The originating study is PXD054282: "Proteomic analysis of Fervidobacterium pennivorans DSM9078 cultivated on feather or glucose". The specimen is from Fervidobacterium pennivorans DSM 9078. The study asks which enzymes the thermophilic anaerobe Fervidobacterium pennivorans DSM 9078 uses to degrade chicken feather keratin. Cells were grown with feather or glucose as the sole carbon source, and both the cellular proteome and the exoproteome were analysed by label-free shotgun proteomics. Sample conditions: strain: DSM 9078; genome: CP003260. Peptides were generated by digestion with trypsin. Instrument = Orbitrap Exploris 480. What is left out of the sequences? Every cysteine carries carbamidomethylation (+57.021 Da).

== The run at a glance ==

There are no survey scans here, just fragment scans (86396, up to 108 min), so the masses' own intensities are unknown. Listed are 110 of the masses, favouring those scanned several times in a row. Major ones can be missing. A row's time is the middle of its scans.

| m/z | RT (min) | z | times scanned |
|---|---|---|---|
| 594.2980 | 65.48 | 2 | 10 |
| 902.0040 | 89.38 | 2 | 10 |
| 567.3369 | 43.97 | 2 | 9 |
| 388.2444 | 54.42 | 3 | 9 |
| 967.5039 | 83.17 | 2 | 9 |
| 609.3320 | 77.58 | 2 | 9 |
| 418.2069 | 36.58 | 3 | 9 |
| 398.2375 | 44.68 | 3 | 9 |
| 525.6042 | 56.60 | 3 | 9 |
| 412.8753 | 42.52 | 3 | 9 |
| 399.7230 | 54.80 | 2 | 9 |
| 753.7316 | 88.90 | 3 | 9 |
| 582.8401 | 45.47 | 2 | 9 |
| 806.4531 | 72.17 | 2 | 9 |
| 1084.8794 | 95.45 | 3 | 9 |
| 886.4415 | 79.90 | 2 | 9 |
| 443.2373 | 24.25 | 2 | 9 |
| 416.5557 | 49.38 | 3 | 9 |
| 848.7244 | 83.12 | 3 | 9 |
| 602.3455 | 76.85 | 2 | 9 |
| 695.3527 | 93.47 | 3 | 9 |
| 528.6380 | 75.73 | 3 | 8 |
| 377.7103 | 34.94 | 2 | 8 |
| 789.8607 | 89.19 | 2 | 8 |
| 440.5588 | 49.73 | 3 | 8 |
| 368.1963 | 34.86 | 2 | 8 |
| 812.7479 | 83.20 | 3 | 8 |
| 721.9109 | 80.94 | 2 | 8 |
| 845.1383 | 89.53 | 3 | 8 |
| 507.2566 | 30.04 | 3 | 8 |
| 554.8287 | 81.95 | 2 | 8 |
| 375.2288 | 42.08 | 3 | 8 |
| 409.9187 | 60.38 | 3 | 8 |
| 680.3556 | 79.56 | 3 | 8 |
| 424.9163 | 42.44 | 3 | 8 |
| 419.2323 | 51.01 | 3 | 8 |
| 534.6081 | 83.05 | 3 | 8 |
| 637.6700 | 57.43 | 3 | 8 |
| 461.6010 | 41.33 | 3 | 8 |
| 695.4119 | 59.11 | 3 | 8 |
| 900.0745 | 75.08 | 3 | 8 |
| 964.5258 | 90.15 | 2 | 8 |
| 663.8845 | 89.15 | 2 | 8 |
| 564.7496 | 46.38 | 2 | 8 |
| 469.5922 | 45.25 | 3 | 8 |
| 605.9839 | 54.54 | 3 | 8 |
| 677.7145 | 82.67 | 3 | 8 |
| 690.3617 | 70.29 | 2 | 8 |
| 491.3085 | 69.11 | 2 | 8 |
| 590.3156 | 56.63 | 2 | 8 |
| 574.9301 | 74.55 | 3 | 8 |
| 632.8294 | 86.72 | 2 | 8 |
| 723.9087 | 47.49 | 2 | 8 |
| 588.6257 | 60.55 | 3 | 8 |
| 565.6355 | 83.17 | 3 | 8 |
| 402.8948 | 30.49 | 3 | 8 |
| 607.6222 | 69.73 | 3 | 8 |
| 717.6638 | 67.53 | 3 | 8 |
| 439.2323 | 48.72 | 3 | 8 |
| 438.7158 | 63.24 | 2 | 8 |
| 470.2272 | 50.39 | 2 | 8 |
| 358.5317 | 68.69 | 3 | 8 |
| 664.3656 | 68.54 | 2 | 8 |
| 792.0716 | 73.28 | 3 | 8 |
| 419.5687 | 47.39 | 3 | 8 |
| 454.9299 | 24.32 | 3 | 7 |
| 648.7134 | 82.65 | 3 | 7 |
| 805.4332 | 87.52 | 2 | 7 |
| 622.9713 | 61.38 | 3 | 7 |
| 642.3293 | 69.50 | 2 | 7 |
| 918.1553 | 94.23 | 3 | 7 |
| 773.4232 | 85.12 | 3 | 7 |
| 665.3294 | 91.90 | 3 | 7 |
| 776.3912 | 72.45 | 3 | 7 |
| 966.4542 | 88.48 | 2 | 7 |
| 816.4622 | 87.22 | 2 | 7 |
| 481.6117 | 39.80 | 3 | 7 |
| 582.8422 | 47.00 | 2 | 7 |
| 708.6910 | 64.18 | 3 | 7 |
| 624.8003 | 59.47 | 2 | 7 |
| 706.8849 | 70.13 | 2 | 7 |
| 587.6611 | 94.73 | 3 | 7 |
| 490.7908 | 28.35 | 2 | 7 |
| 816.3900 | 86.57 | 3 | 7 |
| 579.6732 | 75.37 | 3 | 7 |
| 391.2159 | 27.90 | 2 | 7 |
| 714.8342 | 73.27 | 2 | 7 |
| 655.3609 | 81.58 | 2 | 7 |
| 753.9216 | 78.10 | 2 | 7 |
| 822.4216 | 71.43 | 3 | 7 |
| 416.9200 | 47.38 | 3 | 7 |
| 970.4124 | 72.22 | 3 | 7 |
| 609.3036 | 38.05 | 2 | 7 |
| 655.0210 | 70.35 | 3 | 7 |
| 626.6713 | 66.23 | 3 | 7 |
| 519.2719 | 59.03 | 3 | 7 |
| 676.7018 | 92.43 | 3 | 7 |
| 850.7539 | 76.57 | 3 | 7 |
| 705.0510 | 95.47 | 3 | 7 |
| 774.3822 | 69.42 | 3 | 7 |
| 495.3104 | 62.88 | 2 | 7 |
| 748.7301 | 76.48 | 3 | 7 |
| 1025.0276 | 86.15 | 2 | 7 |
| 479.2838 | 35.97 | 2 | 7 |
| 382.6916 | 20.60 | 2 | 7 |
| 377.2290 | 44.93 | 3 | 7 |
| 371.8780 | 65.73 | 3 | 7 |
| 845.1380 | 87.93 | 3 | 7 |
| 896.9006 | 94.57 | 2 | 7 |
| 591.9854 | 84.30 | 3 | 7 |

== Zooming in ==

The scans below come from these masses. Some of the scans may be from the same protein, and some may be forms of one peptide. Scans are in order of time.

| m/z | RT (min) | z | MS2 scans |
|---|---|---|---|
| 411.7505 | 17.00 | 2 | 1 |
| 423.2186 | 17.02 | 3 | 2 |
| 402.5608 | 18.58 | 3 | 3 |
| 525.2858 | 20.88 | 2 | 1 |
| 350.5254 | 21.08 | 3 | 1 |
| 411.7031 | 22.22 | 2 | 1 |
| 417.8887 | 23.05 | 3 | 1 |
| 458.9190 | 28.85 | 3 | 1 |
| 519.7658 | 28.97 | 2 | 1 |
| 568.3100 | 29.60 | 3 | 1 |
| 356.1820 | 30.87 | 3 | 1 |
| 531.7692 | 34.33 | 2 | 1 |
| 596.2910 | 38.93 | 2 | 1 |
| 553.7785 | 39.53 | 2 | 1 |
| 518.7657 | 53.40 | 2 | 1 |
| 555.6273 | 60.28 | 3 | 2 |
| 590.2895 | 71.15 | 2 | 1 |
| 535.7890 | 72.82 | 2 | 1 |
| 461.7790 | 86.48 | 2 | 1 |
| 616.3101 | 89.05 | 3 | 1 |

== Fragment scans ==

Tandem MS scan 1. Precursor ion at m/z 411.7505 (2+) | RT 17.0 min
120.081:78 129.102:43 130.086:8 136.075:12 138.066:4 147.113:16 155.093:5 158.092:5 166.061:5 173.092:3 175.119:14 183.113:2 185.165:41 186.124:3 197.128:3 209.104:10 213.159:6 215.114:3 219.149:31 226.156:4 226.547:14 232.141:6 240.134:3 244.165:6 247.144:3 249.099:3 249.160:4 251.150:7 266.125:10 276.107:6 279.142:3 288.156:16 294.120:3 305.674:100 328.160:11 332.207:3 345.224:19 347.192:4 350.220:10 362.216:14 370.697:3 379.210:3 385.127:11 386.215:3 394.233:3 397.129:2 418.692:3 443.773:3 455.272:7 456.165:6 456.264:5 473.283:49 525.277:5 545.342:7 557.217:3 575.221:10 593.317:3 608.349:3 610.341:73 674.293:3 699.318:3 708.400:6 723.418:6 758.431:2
Suggested sequence: VIHQLGR (high)
Protein: Sodium ion-translocating decarboxylase, beta subunit (Ferpe_1665, H9UDY0)
Fragment assignments: 175.119 is y1; 232.141 is y2; 345.224 is y3; 473.283 is y4; 610.341 is y5; 305.674 is y5(2+); 362.216 is y6(2+); 213.159 is b2; 350.220 is b3; 158.092 is y1-NH3; 215.114 is y2-NH3; 455.272 is y4-H2O; 593.317 is y5-NH3; 332.207 is b3-H2O; 185.165 is a2; 251.150 is IH internal; 266.125 is HQ internal; 379.210 is IHQ internal

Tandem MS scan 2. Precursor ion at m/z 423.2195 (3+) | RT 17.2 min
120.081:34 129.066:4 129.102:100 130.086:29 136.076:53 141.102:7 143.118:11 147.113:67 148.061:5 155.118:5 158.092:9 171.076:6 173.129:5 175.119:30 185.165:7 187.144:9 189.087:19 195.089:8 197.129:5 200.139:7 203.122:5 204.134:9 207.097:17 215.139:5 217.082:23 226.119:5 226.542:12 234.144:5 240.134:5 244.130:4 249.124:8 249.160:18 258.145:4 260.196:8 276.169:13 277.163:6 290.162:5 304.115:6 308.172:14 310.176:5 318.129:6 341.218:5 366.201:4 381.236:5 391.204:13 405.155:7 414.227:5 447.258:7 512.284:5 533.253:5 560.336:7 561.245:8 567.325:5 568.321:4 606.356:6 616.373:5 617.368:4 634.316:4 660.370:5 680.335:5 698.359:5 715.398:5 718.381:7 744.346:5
Suggested sequence: GREM(+15.99)AFIDKGK (fairly high)
Protein: Translation initiation factor IF-3 (infC, H9UA51)
Fragment assignments: 147.113 is y1; 204.134 is y2; 447.258 is y4; 560.336 is y5; 561.245 is b5; 129.102 is y1-H2O; 130.086 is y1-NH3; 533.253 is a5; 120.081 is imm. F

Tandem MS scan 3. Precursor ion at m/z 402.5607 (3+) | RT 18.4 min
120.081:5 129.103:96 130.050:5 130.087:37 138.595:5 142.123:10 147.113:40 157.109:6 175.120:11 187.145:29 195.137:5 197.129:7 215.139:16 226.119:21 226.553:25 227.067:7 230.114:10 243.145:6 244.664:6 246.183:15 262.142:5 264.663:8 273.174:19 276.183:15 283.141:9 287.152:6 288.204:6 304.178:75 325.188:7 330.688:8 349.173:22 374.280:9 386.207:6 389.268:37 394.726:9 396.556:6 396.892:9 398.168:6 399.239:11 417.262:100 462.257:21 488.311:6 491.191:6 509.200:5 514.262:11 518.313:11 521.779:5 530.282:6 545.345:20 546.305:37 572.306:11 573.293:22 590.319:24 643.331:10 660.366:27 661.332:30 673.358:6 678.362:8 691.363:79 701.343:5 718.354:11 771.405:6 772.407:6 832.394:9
Suggested sequence: RFLEDGNKVK (high)
Protein: Translation initiation factor IF-3 (infC, H9UA51)
Fragment assignments: 147.113 is y1; 246.183 is y2; 374.280 is y3; 244.664 is y4(2+); 545.345 is y5; 273.174 is y5(2+); 660.366 is y6; 330.688 is y6(2+); 304.178 is b2; 417.262 is b3; 546.305 is b4; 661.332 is b5; 718.354 is b6; 832.394 is b7; 530.282 is b9(2+); 129.103 is y1-H2O; 130.087 is y1-NH3; 264.663 is y5-NH3(2+); 771.405 is y7-H2O; 386.207 is y7-H2O(2+); 287.152 is b2-NH3; 276.183 is a2; 389.268 is a3; 518.313 is a4; 396.556 is parent-H2O(3+); 243.145 is NK internal; 399.239 is GNKV internal; 120.081 is imm. F; 396.892 is parent-H2O(3+) 13C

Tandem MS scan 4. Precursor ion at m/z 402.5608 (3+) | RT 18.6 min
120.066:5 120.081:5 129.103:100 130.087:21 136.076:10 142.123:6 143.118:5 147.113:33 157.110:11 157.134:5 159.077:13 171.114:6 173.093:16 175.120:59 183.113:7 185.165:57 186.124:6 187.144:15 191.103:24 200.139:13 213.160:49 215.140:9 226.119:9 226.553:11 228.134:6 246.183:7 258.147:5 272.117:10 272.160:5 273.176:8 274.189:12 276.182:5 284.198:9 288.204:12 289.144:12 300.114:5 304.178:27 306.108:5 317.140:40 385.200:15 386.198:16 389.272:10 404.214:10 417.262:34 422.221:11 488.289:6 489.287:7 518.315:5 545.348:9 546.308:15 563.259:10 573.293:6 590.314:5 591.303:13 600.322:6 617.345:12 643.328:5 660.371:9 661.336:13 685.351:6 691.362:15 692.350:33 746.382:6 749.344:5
Same precursor as scan 3 and at about the same time. Recurring here: scan 3's b3, b4, b5, y1, y2, y5, y5(2+) and y6.
Suggested sequence: RFLEDGNKVK (high)
Protein: Translation initiation factor IF-3 (infC, H9UA51)
Fragment assignments: 147.113 is y1; 246.183 is y2; 545.348 is y5; 273.176 is y5(2+); 660.371 is y6; 304.178 is b2; 417.262 is b3; 546.308 is b4; 661.336 is b5; 129.103 is y1-H2O; 130.087 is y1-NH3; 643.328 is b5-H2O; 276.182 is a2; 389.272 is a3; 518.315 is a4; 120.081 is imm. F

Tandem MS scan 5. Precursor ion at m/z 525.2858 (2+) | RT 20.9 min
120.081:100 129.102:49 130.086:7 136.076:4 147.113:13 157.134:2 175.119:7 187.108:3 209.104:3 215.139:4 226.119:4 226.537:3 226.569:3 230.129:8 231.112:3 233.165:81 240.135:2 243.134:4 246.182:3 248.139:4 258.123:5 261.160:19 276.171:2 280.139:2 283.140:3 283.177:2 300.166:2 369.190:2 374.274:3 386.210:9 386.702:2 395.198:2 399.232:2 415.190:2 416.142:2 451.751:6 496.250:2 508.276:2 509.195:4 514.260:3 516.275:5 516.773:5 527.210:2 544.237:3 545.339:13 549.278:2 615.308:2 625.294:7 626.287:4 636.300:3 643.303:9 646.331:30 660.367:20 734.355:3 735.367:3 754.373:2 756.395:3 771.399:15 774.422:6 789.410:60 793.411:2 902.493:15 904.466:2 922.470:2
Compared with scan 3, this peptide measures about 156.10 Da lighter. The peaks in common include scan 3's y1, y2, y3, y5 and y6. Shifted by that mass: that scan's b3 to 261.160 (b2 here).
Suggested sequence: FLEDGNKVK (high)
Protein: Translation initiation factor IF-3 (infC, H9UA51)
Fragment assignments: 147.113 is y1; 246.182 is y2; 374.274 is y3; 545.339 is y5; 660.367 is y6; 789.410 is y7; 902.493 is y8; 451.751 is y8(2+); 261.160 is b2; 129.102 is y1-H2O; 130.086 is y1-NH3; 771.399 is y7-H2O; 544.237 is b5-H2O; 233.165 is a2; 516.275 is parent-H2O(2+); 516.773 is parent-NH3(2+); 215.139 is LE-CO internal; 243.134 is LE internal; 300.166 is GNK internal; 399.232 is GNKV internal; 415.190 is DGNK internal; 416.142 is EDGN internal; 120.081 is imm. F

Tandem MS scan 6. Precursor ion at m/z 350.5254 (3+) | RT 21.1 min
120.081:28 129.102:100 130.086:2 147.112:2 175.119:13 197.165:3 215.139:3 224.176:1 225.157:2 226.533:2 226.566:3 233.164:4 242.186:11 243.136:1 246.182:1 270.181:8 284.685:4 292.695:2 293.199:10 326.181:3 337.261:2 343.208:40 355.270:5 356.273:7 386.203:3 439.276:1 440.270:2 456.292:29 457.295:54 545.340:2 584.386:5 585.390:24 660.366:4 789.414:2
The same neutral mass as scan 5, at another charge and at about the same time. Shared peaks include scan 5's y1, y2, y5, y6 and y7.
Suggested sequence: FLEDGNKVK (fairly high)
Protein: Translation initiation factor IF-3 (infC, H9UA51)
Fragment assignments: 147.112 is y1; 246.182 is y2; 545.340 is y5; 660.366 is y6; 789.414 is y7; 129.102 is y1-H2O; 130.086 is y1-NH3; 386.203 is y7-H2O(2+); 233.164 is a2; 120.081 is imm. F

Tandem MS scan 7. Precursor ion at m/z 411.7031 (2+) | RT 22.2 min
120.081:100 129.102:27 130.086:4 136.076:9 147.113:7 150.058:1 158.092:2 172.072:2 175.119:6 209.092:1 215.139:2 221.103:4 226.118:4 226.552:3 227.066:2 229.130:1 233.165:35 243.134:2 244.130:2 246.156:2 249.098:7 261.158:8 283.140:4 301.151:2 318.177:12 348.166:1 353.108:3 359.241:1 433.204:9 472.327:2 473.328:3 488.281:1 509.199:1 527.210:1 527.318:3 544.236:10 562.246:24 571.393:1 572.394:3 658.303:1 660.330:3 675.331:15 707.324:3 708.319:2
Relative to scan 6, the neutral mass is about 227.16 Da lighter. Shared peaks include scan 6's y1. Shifted by that mass: that scan's y5 to 318.177 (y3 here), y6 to 433.204 (y4 here).
Suggested sequence: FLEDGNK (high)
Protein: Translation initiation factor IF-3 (infC, H9UA51)
Fragment assignments: 147.113 is y1; 318.177 is y3; 433.204 is y4; 675.331 is y6; 261.158 is b2; 562.246 is b5; 129.102 is y1-H2O; 130.086 is y1-NH3; 244.130 is y2-NH3; 301.151 is y3-NH3; 658.303 is y6-NH3; 544.236 is b5-H2O; 233.165 is a2; 172.072 is GN internal; 215.139 is LE-CO internal; 243.134 is LE internal; 120.081 is imm. F

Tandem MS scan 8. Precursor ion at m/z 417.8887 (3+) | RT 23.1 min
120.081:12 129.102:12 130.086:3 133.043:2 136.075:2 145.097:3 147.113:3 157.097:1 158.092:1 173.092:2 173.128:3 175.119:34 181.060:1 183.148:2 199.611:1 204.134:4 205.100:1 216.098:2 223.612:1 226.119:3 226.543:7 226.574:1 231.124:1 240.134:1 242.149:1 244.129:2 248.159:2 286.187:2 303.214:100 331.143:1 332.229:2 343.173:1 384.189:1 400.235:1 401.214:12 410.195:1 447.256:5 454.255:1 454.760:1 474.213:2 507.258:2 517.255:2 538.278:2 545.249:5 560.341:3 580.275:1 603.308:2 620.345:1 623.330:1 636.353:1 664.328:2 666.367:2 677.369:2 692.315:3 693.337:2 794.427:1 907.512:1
Compared with scan 2, this peptide measures about 15.99 Da lighter. The peaks in common include scan 2's y1, y2, y4 and y5. Shifted by that mass: that scan's b5 to 545.249.
Suggested sequence: GREMAFIDKGK (high)
Protein: Translation initiation factor IF-3 (infC, H9UA51)
Fragment assignments: 147.113 is y1; 204.134 is y2; 332.229 is y3; 447.256 is y4; 560.341 is y5; 343.173 is b3; 474.213 is b4; 545.249 is b5; 692.315 is b6; 129.102 is y1-H2O; 130.086 is y1-NH3; 517.255 is a5; 664.328 is a6; 120.081 is imm. F

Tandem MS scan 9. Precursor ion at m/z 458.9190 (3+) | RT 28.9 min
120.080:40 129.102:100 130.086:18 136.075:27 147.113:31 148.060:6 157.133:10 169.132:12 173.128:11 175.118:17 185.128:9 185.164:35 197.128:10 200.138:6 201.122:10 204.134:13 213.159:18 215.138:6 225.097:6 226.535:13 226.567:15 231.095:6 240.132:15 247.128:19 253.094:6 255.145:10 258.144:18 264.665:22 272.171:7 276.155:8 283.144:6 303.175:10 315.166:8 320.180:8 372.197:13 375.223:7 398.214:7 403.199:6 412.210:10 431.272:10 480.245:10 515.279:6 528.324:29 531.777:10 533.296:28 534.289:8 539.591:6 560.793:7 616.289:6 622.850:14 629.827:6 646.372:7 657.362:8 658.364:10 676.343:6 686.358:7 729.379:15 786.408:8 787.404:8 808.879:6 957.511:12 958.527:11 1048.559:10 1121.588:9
Suggested sequence: IAKDVSDIGTVEK (high)
Protein: Translation initiation factor IF-3 (infC, H9UA51)
Fragment assignments: 147.113 is y1; 276.155 is y2; 375.223 is y3; 533.296 is y5; 646.372 is y6; 531.777 is y10(2+); 185.128 is b2; 729.379 is b7; 129.102 is y1-H2O; 130.086 is y1-NH3; 258.144 is y2-H2O; 515.279 is y5-H2O; 372.197 is y7-H2O(2+); 157.133 is a2; 315.166 is AKD internal

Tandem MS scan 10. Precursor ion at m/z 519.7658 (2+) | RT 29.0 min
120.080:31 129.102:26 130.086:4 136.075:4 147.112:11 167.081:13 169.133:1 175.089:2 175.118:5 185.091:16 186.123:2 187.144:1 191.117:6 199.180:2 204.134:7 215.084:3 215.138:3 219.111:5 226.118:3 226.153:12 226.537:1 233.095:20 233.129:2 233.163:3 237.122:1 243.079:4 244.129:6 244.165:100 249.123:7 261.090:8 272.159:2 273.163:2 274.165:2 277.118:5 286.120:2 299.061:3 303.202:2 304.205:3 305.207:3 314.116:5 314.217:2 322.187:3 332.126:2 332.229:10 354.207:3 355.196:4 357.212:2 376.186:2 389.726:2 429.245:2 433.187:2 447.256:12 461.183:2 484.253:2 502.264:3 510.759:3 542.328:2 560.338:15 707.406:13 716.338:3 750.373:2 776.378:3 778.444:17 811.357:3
Relative to scan 8, the neutral mass is about 213.13 Da lighter. Recurring here: that scan's y1, y2, y3, y4 and y5. Moved by the same mass: that scan's b4 to 261.090 (b2 here), b5 to 332.126 (b3 here).
Suggested sequence: EMAFIDKGK (high)
Protein: Translation initiation factor IF-3 (infC, H9UA51)
Fragment assignments: 147.112 is y1; 204.134 is y2; 332.229 is y3; 447.256 is y4; 560.338 is y5; 707.406 is y6; 354.207 is y6(2+); 778.444 is y7; 389.726 is y7(2+); 261.090 is b2; 332.126 is b3; 129.102 is y1-H2O; 130.086 is y1-NH3; 186.123 is y2-H2O; 314.217 is y3-H2O; 429.245 is y4-H2O; 542.328 is y5-H2O; 272.159 is y5-NH3(2+); 243.079 is b2-H2O; 314.116 is b3-H2O; 461.183 is b4-H2O; 233.095 is a2; 510.759 is parent-H2O(2+); 357.212 is IDK internal; 376.186 is FID internal; 120.080 is imm. F

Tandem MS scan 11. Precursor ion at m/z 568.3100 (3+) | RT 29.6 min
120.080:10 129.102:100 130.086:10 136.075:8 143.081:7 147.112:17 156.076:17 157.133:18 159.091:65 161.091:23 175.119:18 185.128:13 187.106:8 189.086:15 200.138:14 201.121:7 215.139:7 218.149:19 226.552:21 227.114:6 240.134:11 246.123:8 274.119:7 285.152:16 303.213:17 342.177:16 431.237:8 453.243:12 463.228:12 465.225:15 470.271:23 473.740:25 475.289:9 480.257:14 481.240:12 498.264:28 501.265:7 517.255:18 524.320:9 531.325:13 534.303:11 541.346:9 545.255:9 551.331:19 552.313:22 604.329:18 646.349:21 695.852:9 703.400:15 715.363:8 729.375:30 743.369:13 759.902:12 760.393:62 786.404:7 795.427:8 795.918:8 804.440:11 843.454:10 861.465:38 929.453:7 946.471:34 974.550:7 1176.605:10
Compared with scan 9, the neutral mass is about 328.17 Da heavier. Shared peaks include scan 9's b2, b7 and y1. Moved by the same mass, divided by the ion's charge: that scan's y2 to 604.329 (y5 here), y3 to 703.400 (y6 here), y5 to 861.465 (y8 here), y6 to 974.550 (y9 here), y10(2+) to 695.852 (y13(2+) here).
Suggested sequence: IAKDVSDIGTVEKEAK (high)
Protein: Translation initiation factor IF-3 (infC, H9UA51)
Fragment assignments: 147.112 is y1; 218.149 is y2; 475.289 is y4; 604.329 is y5; 703.400 is y6; 804.440 is y7; 861.465 is y8; 431.237 is y8(2+); 974.550 is y9; 1176.605 is y11; 695.852 is y13(2+); 759.902 is y14(2+); 795.427 is y15(2+); 185.128 is b2; 729.375 is b7; 129.102 is y1-H2O; 130.086 is y1-NH3; 200.138 is y2-H2O; 201.121 is y2-NH3; 843.454 is y8-H2O; 157.133 is a2

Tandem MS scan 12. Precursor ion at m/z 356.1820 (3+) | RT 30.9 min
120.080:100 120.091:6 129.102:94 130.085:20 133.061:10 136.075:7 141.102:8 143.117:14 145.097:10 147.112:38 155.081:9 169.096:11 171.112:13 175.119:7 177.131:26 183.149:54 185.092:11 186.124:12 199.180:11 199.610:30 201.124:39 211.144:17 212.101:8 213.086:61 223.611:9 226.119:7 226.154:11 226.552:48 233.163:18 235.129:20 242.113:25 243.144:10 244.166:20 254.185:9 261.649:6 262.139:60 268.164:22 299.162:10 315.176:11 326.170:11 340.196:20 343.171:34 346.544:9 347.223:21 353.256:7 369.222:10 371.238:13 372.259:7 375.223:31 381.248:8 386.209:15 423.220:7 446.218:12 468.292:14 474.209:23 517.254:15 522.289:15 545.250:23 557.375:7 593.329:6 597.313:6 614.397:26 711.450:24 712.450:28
Against scan 8, this peptide measures about 185.12 Da lighter. Shared peaks include that scan's b3, b4, b5 and y1. Moved by the same mass: that scan's y4 to 262.139 (y2 here), y5 to 375.223 (y3 here).
Suggested sequence: GREMAFIDK (high)
Protein: Translation initiation factor IF-3 (infC, H9UA51)
Fragment assignments: 147.112 is y1; 262.139 is y2; 375.223 is y3; 522.289 is y4; 261.649 is y4(2+); 593.329 is y5; 343.171 is b3; 474.209 is b4; 545.250 is b5; 129.102 is y1-H2O; 130.085 is y1-NH3; 315.176 is a3; 446.218 is a4; 517.254 is a5; 120.080 is imm. F

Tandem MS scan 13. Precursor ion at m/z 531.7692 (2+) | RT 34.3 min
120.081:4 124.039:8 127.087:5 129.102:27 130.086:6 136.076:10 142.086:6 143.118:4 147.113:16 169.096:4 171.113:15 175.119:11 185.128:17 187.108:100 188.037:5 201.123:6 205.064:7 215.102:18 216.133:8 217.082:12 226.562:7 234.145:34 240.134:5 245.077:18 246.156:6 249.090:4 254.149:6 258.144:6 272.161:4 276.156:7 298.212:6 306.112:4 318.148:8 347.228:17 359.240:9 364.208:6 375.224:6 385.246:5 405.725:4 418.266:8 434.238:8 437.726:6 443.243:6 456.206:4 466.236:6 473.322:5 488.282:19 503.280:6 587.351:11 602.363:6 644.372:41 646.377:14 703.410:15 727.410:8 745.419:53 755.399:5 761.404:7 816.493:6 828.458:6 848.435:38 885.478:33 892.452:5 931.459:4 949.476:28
Compared with scan 9, the neutral mass is about 312.21 Da lighter. Shared peaks include that scan's y1, y2, y3 and y6.
Suggested sequence: DVSDIGTVEK (high)
Protein: Translation initiation factor IF-3 (infC, H9UA51)
Fragment assignments: 147.113 is y1; 276.156 is y2; 375.224 is y3; 646.377 is y6; 761.404 is y7; 848.435 is y8; 215.102 is b2; 129.102 is y1-H2O; 130.086 is y1-NH3; 258.144 is y2-H2O; 187.108 is a2; 254.149 is IGT-H2O internal; 272.161 is IGT internal
Probable second peptide in the scan: IGM(+15.99)TGVELAR (2+, m/z 531.78): 171.113 is b2; 175.119 is y1; 246.156 is y2; 318.148 is b3; 359.240 is y3; 488.282 is y4; 587.351 is y5; 644.372 is y6; 745.419 is y7; 892.452 is y8; 949.476 is y9

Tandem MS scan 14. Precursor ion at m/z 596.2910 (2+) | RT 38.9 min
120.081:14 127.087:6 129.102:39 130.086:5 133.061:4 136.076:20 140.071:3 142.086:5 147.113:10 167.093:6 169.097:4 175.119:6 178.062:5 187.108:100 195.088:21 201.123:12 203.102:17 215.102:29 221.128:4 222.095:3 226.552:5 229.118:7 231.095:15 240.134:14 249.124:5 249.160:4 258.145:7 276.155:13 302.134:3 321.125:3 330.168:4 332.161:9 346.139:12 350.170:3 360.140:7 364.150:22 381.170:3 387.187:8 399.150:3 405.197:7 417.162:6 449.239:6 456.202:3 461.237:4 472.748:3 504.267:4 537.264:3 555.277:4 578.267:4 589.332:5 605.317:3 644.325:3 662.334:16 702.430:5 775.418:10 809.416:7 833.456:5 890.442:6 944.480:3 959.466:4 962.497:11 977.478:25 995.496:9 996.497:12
Against scan 13, the neutral mass is about 129.04 Da heavier. Recurring here: that scan's b2. Shifted by that mass: that scan's y1 to 276.155 (y2 here), y2 to 405.197 (y3 here), y3 to 504.267 (y4 here), y6 to 775.418 (y7 here), y7 to 890.442 (y8 here).
Suggested sequence: DVSDIGTVEKE (high)
Protein: Translation initiation factor IF-3 (infC, H9UA51)
Fragment assignments: 276.155 is y2; 405.197 is y3; 504.267 is y4; 605.317 is y5; 662.334 is y6; 775.418 is y7; 890.442 is y8; 977.478 is y9; 215.102 is b2; 302.134 is b3; 417.162 is b4; 258.145 is y2-H2O; 387.187 is y3-H2O; 644.325 is y6-H2O; 959.466 is y9-H2O; 399.150 is b4-H2O; 187.108 is a2; 330.168 is TVE internal

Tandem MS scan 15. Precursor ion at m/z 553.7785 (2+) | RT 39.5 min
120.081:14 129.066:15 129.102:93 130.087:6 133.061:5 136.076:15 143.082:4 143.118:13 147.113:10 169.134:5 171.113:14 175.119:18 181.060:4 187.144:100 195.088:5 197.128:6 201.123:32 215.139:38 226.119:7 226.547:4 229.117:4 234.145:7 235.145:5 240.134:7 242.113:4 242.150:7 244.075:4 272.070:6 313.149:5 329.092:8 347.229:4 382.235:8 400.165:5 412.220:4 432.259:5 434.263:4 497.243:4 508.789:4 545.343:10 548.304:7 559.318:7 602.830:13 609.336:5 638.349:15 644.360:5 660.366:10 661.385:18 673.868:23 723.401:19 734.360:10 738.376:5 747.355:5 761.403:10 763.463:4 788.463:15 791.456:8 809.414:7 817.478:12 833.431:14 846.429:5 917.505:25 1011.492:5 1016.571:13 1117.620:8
Suggested sequence: ECGVLNSISK (fairly high)
Protein: Sodium ion-translocating decarboxylase, beta subunit (Ferpe_1665, H9UDY0)
Fragment assignments: 147.113 is y1; 234.145 is y2; 347.229 is y3; 434.263 is y4; 548.304 is y5; 661.385 is y6; 817.478 is y8; 129.102 is y1-H2O; 130.087 is y1-NH3; 644.360 is y6-NH3; 272.070 is b2-H2O; 329.092 is b3-H2O
Probable second peptide in the scan: TLVAASTVEKDIKER (3+, m/z 553.98): 175.119 is y1; 215.139 is b2; 432.259 is y3; 545.343 is y4; 660.366 is y5; 788.463 is y6; 917.505 is y7; 1016.571 is y8; 1117.620 is y9

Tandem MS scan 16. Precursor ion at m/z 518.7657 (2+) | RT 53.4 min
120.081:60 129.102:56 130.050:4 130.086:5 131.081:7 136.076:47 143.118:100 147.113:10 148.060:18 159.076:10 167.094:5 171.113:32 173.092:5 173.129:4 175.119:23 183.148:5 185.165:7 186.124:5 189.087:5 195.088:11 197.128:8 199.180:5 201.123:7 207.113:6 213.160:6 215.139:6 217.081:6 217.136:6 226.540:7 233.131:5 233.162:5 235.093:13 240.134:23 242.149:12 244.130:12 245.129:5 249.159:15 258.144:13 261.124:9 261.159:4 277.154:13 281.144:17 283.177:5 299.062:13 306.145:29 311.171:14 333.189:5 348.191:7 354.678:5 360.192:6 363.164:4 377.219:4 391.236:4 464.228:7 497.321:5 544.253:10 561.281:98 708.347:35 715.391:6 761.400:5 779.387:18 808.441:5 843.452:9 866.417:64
Suggested sequence: GISAFPMSAR (high)
Protein: Sodium ion-translocating decarboxylase, beta subunit (Ferpe_1665, H9UDY0)
Fragment assignments: 175.119 is y1; 333.189 is y3; 464.228 is y4; 561.281 is y5; 281.144 is y5(2+); 708.347 is y6; 354.678 is y6(2+); 779.387 is y7; 866.417 is y8; 171.113 is b2; 258.144 is b3; 544.253 is y5-NH3; 240.134 is b3-H2O; 311.171 is b4-H2O; 143.118 is a2; 131.081 is SA-CO internal; 159.076 is SA internal; 173.129 is IS-CO internal; 201.123 is IS internal; 245.129 is FP internal; 306.145 is SAF internal; 120.081 is imm. F

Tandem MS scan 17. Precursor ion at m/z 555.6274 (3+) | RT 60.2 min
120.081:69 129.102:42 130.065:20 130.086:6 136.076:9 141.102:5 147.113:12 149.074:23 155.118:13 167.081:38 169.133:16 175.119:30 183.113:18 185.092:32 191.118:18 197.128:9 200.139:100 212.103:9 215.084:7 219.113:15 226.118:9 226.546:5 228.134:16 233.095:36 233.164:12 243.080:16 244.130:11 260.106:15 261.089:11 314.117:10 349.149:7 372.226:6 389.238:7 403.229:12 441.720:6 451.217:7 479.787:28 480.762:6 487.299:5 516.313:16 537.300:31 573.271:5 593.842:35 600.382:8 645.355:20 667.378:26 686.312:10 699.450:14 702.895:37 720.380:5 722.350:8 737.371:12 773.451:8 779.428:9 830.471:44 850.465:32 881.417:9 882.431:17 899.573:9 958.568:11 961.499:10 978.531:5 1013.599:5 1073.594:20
Against scan 10, the neutral mass is about 626.34 Da heavier. Shared peaks include scan 10's b2. Shifted by that mass, divided by the ion's charge: scan 10's y1 to 773.451 (y6 here), y2 to 830.471 (y7 here), y3 to 958.568 (y8 here), y4 to 1073.594 (y9 here), y6(2+) to 667.378 (y11(2+) here).
Suggested sequence: EMAFIDKGKEILDR (high)
Protein: Translation initiation factor IF-3 (infC, H9UA51)
Fragment assignments: 175.119 is y1; 403.229 is y3; 516.313 is y4; 645.355 is y5; 773.451 is y6; 830.471 is y7; 958.568 is y8; 479.787 is y8(2+); 1073.594 is y9; 537.300 is y9(2+); 593.842 is y10(2+); 667.378 is y11(2+); 702.895 is y12(2+); 261.089 is b2; 243.080 is b2-H2O; 314.117 is b3-H2O; 737.371 is b13-NH3(2+); 233.095 is a2; 191.118 is AF-CO internal; 219.113 is AF internal; 244.130 is DK internal; 120.081 is imm. F

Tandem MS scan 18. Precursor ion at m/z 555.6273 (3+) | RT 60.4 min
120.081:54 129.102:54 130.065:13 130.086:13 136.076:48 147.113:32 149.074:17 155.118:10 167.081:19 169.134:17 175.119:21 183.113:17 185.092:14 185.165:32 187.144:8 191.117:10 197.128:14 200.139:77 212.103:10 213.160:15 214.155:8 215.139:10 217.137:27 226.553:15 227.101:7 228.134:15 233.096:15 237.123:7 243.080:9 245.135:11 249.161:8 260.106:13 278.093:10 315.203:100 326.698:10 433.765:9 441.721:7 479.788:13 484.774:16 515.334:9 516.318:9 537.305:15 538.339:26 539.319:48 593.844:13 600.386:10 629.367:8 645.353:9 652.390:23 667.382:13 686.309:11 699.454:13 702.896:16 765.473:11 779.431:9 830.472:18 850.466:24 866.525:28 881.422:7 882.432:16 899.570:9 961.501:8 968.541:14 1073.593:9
The same precursor as scan 17 and at about the same time. Recurring here: scan 17's y5, y7, y8(2+), y9, y9(2+), y10(2+), y11(2+) and y12(2+).
Suggested sequence: EMAFIDKGKEILDR (high)
Protein: Translation initiation factor IF-3 (infC, H9UA51)
Fragment assignments: 175.119 is y1; 516.318 is y4; 645.353 is y5; 830.472 is y7; 479.788 is y8(2+); 1073.593 is y9; 537.305 is y9(2+); 593.844 is y10(2+); 667.382 is y11(2+); 702.896 is y12(2+); 243.080 is b2-H2O; 233.096 is a2; 120.081 is imm. F

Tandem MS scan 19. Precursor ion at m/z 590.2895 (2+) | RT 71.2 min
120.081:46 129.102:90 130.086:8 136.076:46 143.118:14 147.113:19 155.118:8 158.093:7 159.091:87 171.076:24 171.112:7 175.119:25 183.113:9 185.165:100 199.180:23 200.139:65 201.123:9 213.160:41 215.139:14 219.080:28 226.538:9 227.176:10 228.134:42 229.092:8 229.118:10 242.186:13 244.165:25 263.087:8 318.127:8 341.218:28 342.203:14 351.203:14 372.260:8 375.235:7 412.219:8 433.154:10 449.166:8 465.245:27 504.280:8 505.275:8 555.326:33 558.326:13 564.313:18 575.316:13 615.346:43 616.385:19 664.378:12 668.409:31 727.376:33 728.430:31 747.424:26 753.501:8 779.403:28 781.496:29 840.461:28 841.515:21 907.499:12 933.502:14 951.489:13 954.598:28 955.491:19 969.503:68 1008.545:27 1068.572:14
Suggested sequence: DMWMMLKPK (high)
Protein: Translation initiation factor IF-3 (infC, H9UA51)
Fragment assignments: 147.113 is y1; 244.165 is y2; 372.260 is y3; 616.385 is y5; 747.424 is y6; 933.502 is y7; 433.154 is b3; 129.102 is y1-H2O; 130.086 is y1-NH3; 219.080 is a2; 159.091 is imm. W

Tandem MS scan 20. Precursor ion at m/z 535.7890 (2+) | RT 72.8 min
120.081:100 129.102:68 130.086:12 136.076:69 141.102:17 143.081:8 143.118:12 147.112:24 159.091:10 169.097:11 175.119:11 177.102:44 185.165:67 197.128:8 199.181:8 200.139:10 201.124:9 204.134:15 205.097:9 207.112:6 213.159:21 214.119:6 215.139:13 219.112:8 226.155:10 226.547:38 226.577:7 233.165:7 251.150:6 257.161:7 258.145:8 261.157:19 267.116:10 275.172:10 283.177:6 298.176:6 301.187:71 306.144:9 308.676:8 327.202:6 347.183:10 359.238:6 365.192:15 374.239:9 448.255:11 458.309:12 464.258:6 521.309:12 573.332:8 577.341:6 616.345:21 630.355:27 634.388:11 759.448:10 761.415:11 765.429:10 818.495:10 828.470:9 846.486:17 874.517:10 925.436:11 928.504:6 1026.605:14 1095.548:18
Suggested sequence: AAYMIFLNK (high)
Protein: Site-specific DNA-methyltransferase (adenine-specific) (Ferpe_1709, H9UE22)
Fragment assignments: 147.112 is y1; 261.157 is y2; 374.239 is y3; 521.309 is y4; 634.388 is y5; 765.429 is y6; 928.504 is y7; 143.081 is b2; 306.144 is b3; 129.102 is y1-H2O; 130.086 is y1-NH3; 120.081 is imm. F; 136.076 is imm. Y
Probable second peptide in the scan: IVNIHPSLLPAFPGK (3+, m/z 534.98): 204.134 is y2; 213.159 is b2; 301.187 is y3; 327.202 is b3; 448.255 is y4; 577.341 is b5; 616.345 is y6; 874.517 is b8

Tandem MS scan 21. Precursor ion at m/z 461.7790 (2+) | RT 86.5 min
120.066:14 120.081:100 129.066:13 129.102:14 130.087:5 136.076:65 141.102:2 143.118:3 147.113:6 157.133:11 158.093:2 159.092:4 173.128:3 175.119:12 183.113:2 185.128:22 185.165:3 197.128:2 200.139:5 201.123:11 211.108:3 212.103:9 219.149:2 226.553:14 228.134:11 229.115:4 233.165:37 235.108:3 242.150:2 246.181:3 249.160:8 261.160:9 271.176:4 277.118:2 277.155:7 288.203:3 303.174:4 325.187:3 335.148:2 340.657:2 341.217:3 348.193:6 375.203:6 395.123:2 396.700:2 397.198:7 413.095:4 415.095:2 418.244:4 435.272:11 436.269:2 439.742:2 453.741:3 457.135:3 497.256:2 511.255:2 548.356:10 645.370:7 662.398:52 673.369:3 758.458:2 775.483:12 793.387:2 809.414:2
Suggested sequence: FLNLFLR (fairly high)
Protein: Sodium ion-translocating decarboxylase, beta subunit (Ferpe_1665, H9UDY0)
Fragment assignments: 175.119 is y1; 288.203 is y2; 435.272 is y3; 548.356 is y4; 662.398 is y5; 775.483 is y6; 261.160 is b2; 375.203 is b3; 158.093 is y1-NH3; 271.176 is y2-NH3; 418.244 is y3-NH3; 645.370 is y5-NH3; 758.458 is y6-NH3; 233.165 is a2; 200.139 is LN-CO internal; 228.134 is LN internal; 341.217 is LNL internal; 120.081 is imm. F

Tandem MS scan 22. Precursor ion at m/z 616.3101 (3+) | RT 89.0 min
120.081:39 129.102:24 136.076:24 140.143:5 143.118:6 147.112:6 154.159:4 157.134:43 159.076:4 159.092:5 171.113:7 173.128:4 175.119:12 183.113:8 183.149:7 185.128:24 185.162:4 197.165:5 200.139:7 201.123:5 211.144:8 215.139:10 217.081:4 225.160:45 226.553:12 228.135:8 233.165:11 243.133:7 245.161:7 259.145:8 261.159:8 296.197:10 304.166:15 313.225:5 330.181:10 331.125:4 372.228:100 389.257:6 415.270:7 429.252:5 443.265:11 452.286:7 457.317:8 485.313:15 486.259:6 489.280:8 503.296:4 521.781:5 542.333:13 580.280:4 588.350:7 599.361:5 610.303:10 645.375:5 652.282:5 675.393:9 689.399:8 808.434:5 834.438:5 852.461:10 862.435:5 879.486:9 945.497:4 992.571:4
Suggested sequence: none found

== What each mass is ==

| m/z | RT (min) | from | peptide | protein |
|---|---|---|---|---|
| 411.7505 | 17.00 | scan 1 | VIHQLGR | Sodium ion-translocating decarboxylase, beta subunit (H9UDY0) |
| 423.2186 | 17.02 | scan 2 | GREM(+15.99)AFIDKGK | infC |
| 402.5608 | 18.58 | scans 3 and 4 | RFLEDGNKVK | infC |
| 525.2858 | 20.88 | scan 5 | FLEDGNKVK | infC |
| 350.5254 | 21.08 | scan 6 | FLEDGNKVK | infC |
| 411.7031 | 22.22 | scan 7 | FLEDGNK | infC |
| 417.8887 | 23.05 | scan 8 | GREMAFIDKGK | infC |
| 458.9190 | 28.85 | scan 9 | IAKDVSDIGTVEK | infC |
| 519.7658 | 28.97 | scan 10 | EMAFIDKGK | infC |
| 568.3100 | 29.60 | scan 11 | IAKDVSDIGTVEKEAK | infC |
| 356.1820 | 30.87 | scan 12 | GREMAFIDK | infC |
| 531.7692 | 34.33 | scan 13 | DVSDIGTVEK | infC |
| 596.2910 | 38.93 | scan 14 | DVSDIGTVEKE | infC |
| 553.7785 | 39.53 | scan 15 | ECGVLNSISK | Sodium ion-translocating decarboxylase, beta subunit (H9UDY0) |
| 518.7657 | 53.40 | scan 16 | GISAFPMSAR | Sodium ion-translocating decarboxylase, beta subunit (H9UDY0) |
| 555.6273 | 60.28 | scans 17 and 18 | EMAFIDKGKEILDR | infC |
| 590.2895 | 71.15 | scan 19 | DMWMMLKPK | infC |
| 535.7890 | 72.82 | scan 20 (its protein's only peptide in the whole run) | AAYMIFLNK | Site-specific DNA-methyltransferase (adenine-specific) (H9UE22) (rests on one peptide) |
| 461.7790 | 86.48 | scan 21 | FLNLFLR | Sodium ion-translocating decarboxylase, beta subunit (H9UDY0) |
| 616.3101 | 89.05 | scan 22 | unlabelled | - |

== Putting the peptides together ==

- Scans 1, 15, 16 and 21: 4 peptides of Sodium ion-translocating decarboxylase, beta subunit (Ferpe_1665, H9UDY0). These scans cover residues 240-249, 305-311 and 322-338 of its 375 residues.
- Scans 2, 3, 4, 5, 6, 7, 8, 9, 10, 11, 12, 13, 14, 17, 18 and 19: 12 peptides of Translation initiation factor IF-3 (infC, H9UA51). These scans cover residues 91-100, 107-138 and 143-151 of its 153 residues.